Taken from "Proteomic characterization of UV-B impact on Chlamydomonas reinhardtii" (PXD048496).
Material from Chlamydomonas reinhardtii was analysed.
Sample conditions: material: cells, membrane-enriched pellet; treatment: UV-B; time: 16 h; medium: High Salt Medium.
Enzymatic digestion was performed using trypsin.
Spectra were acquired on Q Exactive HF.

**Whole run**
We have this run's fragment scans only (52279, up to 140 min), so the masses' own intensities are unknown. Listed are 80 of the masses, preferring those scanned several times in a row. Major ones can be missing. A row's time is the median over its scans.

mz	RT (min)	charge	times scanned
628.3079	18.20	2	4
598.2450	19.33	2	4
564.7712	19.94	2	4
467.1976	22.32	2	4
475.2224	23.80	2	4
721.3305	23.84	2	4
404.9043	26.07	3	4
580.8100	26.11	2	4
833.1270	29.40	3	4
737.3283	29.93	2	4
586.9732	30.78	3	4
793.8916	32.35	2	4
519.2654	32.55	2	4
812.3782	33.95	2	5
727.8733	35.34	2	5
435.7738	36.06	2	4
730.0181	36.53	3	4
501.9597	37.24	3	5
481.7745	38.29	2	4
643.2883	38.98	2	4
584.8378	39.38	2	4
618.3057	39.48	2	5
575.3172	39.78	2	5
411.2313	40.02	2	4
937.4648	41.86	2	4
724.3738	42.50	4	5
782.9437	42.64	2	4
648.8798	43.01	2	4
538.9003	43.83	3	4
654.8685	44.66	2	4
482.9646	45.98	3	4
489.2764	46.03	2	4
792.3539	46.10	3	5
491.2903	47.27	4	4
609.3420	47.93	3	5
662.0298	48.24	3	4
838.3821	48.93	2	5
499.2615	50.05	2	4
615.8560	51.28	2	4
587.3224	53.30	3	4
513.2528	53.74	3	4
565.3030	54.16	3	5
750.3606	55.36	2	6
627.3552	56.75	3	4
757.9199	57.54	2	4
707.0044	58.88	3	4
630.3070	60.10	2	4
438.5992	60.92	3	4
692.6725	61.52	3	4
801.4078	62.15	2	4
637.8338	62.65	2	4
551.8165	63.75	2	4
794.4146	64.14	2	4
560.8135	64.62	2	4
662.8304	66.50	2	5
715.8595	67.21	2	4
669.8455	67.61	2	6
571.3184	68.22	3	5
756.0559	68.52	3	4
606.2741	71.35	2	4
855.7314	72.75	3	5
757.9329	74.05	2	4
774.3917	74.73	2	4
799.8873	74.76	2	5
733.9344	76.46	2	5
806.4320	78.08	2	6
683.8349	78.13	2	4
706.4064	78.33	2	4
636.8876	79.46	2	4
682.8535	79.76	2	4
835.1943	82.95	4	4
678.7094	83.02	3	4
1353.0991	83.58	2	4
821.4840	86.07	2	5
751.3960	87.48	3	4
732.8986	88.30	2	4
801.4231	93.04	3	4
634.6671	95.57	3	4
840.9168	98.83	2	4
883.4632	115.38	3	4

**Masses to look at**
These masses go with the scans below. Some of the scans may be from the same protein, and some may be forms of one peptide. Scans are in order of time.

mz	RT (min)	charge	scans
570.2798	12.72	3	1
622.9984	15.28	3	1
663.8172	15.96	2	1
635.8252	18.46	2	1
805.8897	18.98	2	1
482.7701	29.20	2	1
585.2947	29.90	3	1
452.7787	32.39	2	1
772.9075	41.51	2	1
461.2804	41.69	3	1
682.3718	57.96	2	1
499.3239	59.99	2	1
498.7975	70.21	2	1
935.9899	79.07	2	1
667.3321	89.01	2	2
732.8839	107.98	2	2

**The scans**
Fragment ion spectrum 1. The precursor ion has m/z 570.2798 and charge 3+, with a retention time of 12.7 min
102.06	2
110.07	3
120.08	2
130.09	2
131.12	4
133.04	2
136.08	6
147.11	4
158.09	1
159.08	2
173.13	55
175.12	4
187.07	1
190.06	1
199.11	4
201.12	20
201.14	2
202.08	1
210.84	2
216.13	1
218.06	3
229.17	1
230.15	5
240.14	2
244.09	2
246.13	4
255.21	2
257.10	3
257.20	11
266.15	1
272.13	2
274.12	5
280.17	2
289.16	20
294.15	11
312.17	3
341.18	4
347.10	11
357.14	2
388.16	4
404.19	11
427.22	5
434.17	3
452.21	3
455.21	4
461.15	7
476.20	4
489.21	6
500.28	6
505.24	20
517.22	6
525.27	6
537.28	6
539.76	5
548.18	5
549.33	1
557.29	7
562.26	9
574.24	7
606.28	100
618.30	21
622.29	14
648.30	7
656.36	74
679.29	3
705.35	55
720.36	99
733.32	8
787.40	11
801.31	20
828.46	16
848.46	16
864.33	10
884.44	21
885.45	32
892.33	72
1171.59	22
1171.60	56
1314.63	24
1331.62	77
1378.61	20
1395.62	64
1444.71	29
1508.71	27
Peptide call: TVIC[Carbamidomethyl]GENSKPSLEM[Oxidation]K (prob. 99%)
From: Mitochondrial substrate carrier protein (CHLRE_15g641200v5, A8JHJ5)
Assigned peaks:
102.06: imm E
130.09: y1-NH3
133.04: imm C(cam)
147.11: y1
173.13: a2
201.12: b2
230.15: y2-CH4SO
294.15: y2
347.10: internal C[Carbamidomethyl]GE
427.22: internal PSLE
461.15: internal C[Carbamidomethyl]GEN
525.27: y9 2+
606.28: y5-NH3
618.30: y11 2+
656.36: y6-CH4SO
720.36: y6
848.46: y7
1171.60: y11-CH4SO
1331.62: y12-CH4SO
1395.62: y12
1444.71: y13-CH4SO
1508.71: y13
Further peaks fit a co-eluting peptide: YGSAHTDC[Carbamidomethyl]IVTTDGGR [z=3] - y1 175.12, y3 289.16, y4 404.19, y5 505.24, y7 705.35, b8 892.33

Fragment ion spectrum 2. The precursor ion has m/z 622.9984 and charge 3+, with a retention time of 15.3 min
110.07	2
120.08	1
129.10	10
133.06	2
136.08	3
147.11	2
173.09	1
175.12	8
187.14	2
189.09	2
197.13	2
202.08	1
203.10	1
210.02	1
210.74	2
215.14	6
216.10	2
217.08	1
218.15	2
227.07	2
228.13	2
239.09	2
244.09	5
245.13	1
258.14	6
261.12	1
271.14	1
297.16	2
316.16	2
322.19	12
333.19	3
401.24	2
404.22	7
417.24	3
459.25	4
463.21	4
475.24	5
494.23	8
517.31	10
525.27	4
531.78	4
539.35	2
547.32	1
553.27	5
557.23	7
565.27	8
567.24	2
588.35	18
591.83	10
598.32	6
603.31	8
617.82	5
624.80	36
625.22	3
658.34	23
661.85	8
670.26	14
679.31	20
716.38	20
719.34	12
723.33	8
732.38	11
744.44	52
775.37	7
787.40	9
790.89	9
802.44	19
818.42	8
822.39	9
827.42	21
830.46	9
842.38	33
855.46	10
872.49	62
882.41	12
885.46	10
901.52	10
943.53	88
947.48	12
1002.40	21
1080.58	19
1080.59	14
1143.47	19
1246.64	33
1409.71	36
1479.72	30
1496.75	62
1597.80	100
Peptide call: GVITSSAGNHAQGVALAASR (prob. 99%)
From: Threonine dehydratase (CHLRE_02g073200v5, A0A2K3DZY2)
Assigned peaks:
110.07: imm H
129.10: a2
175.12: y1
187.14: internal IT-CO
189.09: internal TS
197.13: internal IT-H2O
215.14: internal IT
216.10: internal SAG
228.13: internal GVA
245.13: y2-NH3
316.16: y3-NH3
333.19: y3
401.24: internal VITS
404.22: y4
517.31: y5
553.27: b12-H2O 2+
588.35: y6
598.32: b7-H2O
617.82: y13-NH3 2+
661.85: y14 2+
732.38: b16 2+
744.44: y8
787.40: b9
790.89: y17-NH3 2+
855.46: y9-NH3
872.49: y9
943.53: y10
1080.59: y11
1409.71: y15
1479.72: y16-NH3
1496.75: y16
1597.80: y17

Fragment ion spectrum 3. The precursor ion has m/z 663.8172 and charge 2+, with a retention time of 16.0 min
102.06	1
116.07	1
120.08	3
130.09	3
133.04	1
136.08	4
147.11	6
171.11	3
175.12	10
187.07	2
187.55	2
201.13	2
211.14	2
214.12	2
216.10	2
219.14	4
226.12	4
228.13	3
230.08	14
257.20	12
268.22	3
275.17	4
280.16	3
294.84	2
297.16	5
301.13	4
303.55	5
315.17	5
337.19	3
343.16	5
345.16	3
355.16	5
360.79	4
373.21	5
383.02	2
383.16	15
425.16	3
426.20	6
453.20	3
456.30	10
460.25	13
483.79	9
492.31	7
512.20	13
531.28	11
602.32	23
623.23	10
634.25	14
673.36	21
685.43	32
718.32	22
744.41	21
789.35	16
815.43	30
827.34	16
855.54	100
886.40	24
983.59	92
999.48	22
Peptide call: [Gln->pyro-Glu]-QAEAEAAAAAGAGQK (prob. 99%)
From: Uncharacterized protein (CHLRE_09g390245v5, A0A2K3DE31)
Assigned peaks:
102.06: imm E
130.09: y1-NH3
147.11: y1
214.12: internal AAA
275.17: y2
315.17: y3-NH3
337.19: y8 2+
343.16: internal AEAA
355.16: a4
383.16: b4
460.25: y5
512.20: b5
531.28: y6
602.32: y7
673.36: y8
744.41: y9
815.43: y10

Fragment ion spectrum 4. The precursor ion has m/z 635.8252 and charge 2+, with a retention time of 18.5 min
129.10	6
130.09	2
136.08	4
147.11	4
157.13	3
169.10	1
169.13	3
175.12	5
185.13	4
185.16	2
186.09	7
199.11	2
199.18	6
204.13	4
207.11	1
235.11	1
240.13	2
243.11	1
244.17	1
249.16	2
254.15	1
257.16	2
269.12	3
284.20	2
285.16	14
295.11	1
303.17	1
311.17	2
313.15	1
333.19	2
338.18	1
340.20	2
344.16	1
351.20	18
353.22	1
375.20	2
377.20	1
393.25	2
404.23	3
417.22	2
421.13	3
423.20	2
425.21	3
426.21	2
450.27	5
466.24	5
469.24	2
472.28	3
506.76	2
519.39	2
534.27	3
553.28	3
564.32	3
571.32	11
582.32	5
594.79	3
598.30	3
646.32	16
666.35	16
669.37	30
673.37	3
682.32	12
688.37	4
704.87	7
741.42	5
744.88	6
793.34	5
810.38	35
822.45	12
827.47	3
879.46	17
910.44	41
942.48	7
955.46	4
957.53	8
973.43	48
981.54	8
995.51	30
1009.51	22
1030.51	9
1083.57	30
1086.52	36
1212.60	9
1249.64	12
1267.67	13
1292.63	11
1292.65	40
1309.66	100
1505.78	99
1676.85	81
Peptide call: AILYQEQSYR (prob. 99%)
From: ABC transporter domain-containing protein (CHLRE_11g478128v5, A0A2K3D8H9)
Assigned peaks:
136.08: imm Y
157.13: a2
175.12: y1
185.13: b2
338.18: y2
425.21: y3
553.28: y4
571.32: b5-H2O
682.32: y5
793.34: y6-NH3
810.38: y6
973.43: y7
1086.52: y8

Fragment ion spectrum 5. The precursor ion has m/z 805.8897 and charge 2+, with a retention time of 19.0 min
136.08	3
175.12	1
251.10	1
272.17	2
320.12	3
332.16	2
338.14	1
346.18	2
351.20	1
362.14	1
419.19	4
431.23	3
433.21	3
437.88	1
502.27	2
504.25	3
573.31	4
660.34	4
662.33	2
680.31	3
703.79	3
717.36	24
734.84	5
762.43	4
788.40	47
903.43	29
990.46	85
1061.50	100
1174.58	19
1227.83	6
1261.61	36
Peptide call: VSYSLASDAGSAAGGAAR (prob. 99%)
From: Putative type II NADH dehydrogenase (NDA5, A6YT86)
Assigned peaks:
136.08: imm Y
175.12: y1
251.10: internal SY
320.12: internal SYS-H2O
332.16: b3-H2O
338.14: internal SYS
419.19: b4-H2O
431.23: y5
502.27: y6
573.31: y7
660.34: y8
717.36: y9
788.40: y10
903.43: y11
990.46: y12
1061.50: y13
1174.58: y14
1261.61: y15

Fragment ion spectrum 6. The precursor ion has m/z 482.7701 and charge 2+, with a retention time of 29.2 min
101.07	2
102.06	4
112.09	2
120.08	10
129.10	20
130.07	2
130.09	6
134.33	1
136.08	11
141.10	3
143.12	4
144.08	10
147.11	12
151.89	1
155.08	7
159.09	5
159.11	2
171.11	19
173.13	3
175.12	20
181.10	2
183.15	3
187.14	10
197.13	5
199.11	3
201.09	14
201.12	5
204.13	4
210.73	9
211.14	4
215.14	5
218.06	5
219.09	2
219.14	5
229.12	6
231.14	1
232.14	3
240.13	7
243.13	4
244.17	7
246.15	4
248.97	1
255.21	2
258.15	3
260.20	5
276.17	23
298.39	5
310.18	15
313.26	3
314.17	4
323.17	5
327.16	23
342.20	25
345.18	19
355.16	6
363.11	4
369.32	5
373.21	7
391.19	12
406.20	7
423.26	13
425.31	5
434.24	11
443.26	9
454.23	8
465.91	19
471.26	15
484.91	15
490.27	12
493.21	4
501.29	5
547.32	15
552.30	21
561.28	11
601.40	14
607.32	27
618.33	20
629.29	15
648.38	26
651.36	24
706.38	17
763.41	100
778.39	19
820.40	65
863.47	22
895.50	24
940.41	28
Peptide call: AELVELYK (prob. 90%)
From: Uncharacterized protein (CHLRE_12g495750v5, A0A2K3D222)
Assigned peaks:
102.06: imm E
129.10: y1-H2O
130.09: y1-NH3
136.08: imm Y
147.11: y1
201.09: b2
310.18: y2
314.17: b3
423.26: y3
552.30: y4
651.36: y5

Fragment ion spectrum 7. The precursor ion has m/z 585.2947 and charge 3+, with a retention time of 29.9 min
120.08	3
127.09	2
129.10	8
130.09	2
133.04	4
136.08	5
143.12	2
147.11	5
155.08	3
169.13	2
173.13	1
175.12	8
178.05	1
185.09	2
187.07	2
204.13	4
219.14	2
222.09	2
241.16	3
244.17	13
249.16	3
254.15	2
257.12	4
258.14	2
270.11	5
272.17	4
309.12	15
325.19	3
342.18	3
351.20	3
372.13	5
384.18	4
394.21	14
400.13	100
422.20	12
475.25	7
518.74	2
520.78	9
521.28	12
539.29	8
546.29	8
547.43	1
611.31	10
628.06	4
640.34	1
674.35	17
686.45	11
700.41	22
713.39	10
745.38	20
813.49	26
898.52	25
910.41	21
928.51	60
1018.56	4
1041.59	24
Peptide call: VGGAGPEAEAAVAGAAAAEGK (prob. 90%)
From: Putative type II NADH dehydrogenase (NDA5, A6YT86)
Assigned peaks:
129.10: a2
130.09: y1-NH3
147.11: y1
204.13: y2
342.18: b5
475.25: y5
546.29: y6
674.35: y8
745.38: y9
910.41: b11

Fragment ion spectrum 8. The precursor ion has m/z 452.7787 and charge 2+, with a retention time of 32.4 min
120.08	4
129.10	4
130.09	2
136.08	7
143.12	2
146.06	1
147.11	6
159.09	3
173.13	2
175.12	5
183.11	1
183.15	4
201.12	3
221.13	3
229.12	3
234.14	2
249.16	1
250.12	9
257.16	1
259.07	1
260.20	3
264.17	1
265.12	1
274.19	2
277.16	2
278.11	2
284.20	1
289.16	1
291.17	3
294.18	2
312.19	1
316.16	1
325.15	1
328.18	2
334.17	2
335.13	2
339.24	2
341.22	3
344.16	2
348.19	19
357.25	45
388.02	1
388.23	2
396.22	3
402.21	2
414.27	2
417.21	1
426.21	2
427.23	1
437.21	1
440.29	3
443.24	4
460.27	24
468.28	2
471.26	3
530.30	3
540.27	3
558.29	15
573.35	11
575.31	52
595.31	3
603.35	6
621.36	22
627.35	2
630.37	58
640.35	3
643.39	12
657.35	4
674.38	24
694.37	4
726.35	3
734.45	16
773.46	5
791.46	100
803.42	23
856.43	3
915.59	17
Peptide call: LGLYTPIK (prob. 99%)
From: Mitochondrial substrate carrier protein (CHLRE_15g641200v5, A8JHJ5)
Assigned peaks:
129.10: y1-H2O
130.09: y1-NH3
136.08: imm Y
143.12: a2
147.11: y1
260.20: y2
284.20: b3
294.18: internal TPI-H2O
312.19: internal TPI
334.17: internal GLY
339.24: y3-H2O
357.25: y3
440.29: y4-H2O
530.30: b5-H2O
603.35: y5-H2O
621.36: y5
627.35: b6-H2O
734.45: y6
773.46: y7-H2O
791.46: y7

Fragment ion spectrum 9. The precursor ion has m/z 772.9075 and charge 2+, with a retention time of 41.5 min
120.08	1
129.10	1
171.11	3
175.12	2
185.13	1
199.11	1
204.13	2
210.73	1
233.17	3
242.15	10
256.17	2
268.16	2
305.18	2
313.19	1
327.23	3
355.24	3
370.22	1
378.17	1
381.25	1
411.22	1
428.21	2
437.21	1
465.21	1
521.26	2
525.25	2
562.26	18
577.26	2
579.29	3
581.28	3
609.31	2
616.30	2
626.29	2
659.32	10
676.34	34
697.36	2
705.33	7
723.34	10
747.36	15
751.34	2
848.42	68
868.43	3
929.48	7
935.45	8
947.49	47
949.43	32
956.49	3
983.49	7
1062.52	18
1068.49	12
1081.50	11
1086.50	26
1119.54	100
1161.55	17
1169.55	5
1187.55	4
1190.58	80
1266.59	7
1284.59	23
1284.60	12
Peptide call: AVALAGDVTAPGFAER (prob. 99%)
From: Uncharacterized protein (CHLRE_03g213313v5, A8JBX4)
Assigned peaks:
120.08: imm F
171.11: b2
175.12: y1
185.13: internal AL
242.15: b3
256.17: internal ALA
313.19: internal ALAG
355.24: b4
562.26: y5-NH3
579.29: y5
659.32: y6-NH3
676.34: y6
848.42: y8
929.48: y9-H2O
947.49: y9
1062.52: y10
1119.54: y11
1190.58: y12

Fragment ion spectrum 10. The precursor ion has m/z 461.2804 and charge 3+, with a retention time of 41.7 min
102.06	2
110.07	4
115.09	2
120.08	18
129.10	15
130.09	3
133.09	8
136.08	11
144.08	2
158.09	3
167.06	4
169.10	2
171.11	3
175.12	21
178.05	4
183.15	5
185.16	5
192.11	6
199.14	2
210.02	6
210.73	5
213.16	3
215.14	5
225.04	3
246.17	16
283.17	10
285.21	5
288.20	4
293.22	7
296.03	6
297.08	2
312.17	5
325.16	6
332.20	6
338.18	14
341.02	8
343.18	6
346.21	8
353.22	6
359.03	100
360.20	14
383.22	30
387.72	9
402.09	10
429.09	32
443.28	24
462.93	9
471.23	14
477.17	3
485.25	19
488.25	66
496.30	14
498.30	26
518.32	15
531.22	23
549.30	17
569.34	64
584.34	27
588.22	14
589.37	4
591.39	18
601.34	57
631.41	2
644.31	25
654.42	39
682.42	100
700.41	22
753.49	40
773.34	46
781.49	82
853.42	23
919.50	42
Peptide call: LRLDALVIQQGR (prob. 99%)
From: Chromatin-remodelling complex ATPase ISWI2 (CHLRE_12g508150v5, Q4JLR9)
Assigned peaks:
158.09: y1-NH3
175.12: y1
343.18: y3-NH3
360.20: y3
471.23: y4-NH3
488.25: y4
498.30: b4
569.34: b5
601.34: y5
682.42: b6
700.41: y6
753.49: a7
781.49: b7

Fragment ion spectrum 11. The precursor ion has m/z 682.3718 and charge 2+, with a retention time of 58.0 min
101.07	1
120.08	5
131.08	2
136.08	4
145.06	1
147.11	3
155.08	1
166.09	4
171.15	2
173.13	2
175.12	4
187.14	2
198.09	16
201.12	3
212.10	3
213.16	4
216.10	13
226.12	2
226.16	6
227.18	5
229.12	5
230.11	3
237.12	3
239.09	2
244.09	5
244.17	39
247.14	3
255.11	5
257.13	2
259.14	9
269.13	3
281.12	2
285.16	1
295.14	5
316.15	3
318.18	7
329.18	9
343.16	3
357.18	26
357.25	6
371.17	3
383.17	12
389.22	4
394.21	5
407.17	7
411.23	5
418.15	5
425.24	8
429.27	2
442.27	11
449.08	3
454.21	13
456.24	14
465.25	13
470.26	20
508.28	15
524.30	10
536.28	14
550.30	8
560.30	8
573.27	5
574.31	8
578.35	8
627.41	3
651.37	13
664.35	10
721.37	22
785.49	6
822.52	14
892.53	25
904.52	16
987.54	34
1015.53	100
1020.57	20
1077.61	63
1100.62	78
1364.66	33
Peptide call: ASGAGGAAAVFFIPK (prob. 99%)
From: Mitochondrial substrate carrier protein (CHLRE_15g641200v5, A8JHJ5)
Assigned peaks:
120.08: imm F
131.08: a2
147.11: y1
198.09: b3-H2O
216.10: b3
226.16: y2-H2O
244.17: y2
257.13: internal AGGA
269.13: b4-H2O
318.18: internal AVF
357.25: y3
383.17: b6-H2O
389.22: internal AAVF
454.21: b7-H2O
465.25: internal AVFF
892.53: y8
1077.61: y11

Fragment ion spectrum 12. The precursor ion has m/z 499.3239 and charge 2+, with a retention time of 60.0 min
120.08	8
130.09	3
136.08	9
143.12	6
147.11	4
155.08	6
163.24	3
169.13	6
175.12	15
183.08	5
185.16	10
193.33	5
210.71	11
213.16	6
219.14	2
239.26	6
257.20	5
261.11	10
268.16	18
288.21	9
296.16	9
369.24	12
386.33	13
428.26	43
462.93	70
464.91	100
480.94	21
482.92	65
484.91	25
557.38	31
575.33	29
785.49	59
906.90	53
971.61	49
Peptide call: LVLDGVLLR (prob. 95%)
From: ABC transporter domain-containing protein (CHLRE_01g029900v5, A0A2K3E6M2)
Assigned peaks:
175.12: y1
185.16: a2
213.16: b2
288.21: y2
557.38: y5
785.49: y7

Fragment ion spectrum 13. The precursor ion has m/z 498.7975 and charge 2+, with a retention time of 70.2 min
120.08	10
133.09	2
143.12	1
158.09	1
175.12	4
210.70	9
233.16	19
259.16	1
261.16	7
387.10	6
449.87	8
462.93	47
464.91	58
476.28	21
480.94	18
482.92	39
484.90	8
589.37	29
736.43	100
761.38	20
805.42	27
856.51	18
Peptide call: FIFLLSTR (prob. 99%)
From: Chromatin-remodelling complex ATPase ISWI2 (CHLRE_12g508150v5, Q4JLR9)
Assigned peaks:
120.08: imm F
158.09: y1-NH3
175.12: y1
233.16: a2
261.16: b2
476.28: y4
589.37: y5
736.43: y6

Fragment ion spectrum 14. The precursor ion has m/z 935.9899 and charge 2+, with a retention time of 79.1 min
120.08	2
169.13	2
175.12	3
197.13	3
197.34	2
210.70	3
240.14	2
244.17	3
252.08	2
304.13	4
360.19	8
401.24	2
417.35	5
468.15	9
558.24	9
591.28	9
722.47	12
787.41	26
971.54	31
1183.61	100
Peptide call: NLPVYTPDAIPVPGFDR (prob. 90%)
From: chorismate mutase (CHLRE_03g155200v5, A8J7L1)
Assigned peaks:
120.08: imm F
169.13: internal PV-CO
175.12: y1
197.13: internal PV
360.19: internal PVY
591.28: y5
787.41: y7
971.54: y9
1183.61: y11

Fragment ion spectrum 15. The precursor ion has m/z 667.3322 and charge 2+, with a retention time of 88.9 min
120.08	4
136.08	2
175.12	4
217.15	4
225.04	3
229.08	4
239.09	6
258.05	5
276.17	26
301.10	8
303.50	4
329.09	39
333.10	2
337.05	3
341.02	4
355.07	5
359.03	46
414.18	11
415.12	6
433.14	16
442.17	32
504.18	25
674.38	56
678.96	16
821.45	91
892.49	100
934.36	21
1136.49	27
Peptide call: C[Carbamidomethyl]N[Ammonia-loss]ALAFGLIDTR (prob. 75%)
From: Uncharacterized protein (CHLRE_03g213313v5, A8JBX4), if the peptide is right
Assigned peaks:
120.08: imm F
175.12: y1
258.05: b2
276.17: y2
301.10: a3
329.09: b3
414.18: a4
442.17: b4
674.38: y6
821.45: y7
892.49: y8

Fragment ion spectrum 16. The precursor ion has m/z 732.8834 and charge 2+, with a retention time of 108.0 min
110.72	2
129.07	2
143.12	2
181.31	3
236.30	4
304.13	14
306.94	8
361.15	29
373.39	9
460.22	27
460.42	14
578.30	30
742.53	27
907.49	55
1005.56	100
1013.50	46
Peptide call: [Formyl]-FQGVVSQLFQQR (prob. 40%)
From: ATP-dependent Clp protease proteolytic subunit (CHLRE_12g486100v5, A8IL21), if the peptide is right
Assigned peaks:
304.13: b2
361.15: b3
460.22: b4
578.30: y4
1005.56: y8

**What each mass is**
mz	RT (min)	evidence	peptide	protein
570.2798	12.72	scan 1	TVIC[Carbamidomethyl]GENSKPSLEM[Oxidation]K	Mitochondrial substrate carrier protein (A8JHJ5)
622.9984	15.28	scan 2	GVITSSAGNHAQGVALAASR	Threonine dehydratase (A0A2K3DZY2)
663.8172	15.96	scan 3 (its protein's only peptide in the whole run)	[Gln->pyro-Glu]-QAEAEAAAAAGAGQK	Uncharacterized protein (A0A2K3DE31) (rests on one peptide)
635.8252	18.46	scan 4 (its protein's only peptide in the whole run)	AILYQEQSYR	ABC transporter domain-containing protein (A0A2K3D8H9) (rests on one peptide)
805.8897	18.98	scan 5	VSYSLASDAGSAAGGAAR	NDA5
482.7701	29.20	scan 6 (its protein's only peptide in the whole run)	AELVELYK	Uncharacterized protein (A0A2K3D222) (rests on one peptide)
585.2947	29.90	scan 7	VGGAGPEAEAAVAGAAAAEGK	NDA5
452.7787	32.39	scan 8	LGLYTPIK	Mitochondrial substrate carrier protein (A8JHJ5)
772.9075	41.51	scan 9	AVALAGDVTAPGFAER	Uncharacterized protein (A8JBX4)
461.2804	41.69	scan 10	LRLDALVIQQGR	Chromatin-remodelling complex ATPase ISWI2 (Q4JLR9)
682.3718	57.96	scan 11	ASGAGGAAAVFFIPK	Mitochondrial substrate carrier protein (A8JHJ5)
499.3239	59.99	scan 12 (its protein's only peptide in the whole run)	LVLDGVLLR	ABC transporter domain-containing protein (A0A2K3E6M2) (rests on one peptide)
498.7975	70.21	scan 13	FIFLLSTR	Chromatin-remodelling complex ATPase ISWI2 (Q4JLR9)
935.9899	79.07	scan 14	NLPVYTPDAIPVPGFDR	chorismate mutase (A8J7L1)
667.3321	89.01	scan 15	C[Carbamidomethyl]N[Ammonia-loss]ALAFGLIDTR (uncertain)	Uncharacterized protein (A8JBX4), if the peptide is right
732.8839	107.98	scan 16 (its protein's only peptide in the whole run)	[Formyl]-FQGVVSQLFQQR (only a guess)	ATP-dependent Clp protease proteolytic subunit (A8IL21), if the peptide is right (rests on one peptide)

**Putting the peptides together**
- Scans 1, 8 and 11: 3 peptides of Mitochondrial substrate carrier protein (CHLRE_15g641200v5, A8JHJ5). These scans cover residues 17-31 and 112-134 of its 315 residues.
- Scans 5 and 7: 2 peptides of Putative type II NADH dehydrogenase (NDA5, A6YT86). These scans cover residues 358-375 and 524-544 of its 602 residues.
- Scans 10 and 13: 2 peptides of Chromatin-remodelling complex ATPase ISWI2 (CHLRE_12g508150v5, Q4JLR9). These scans cover residues 548-555 and 620-631 of its 1086 residues.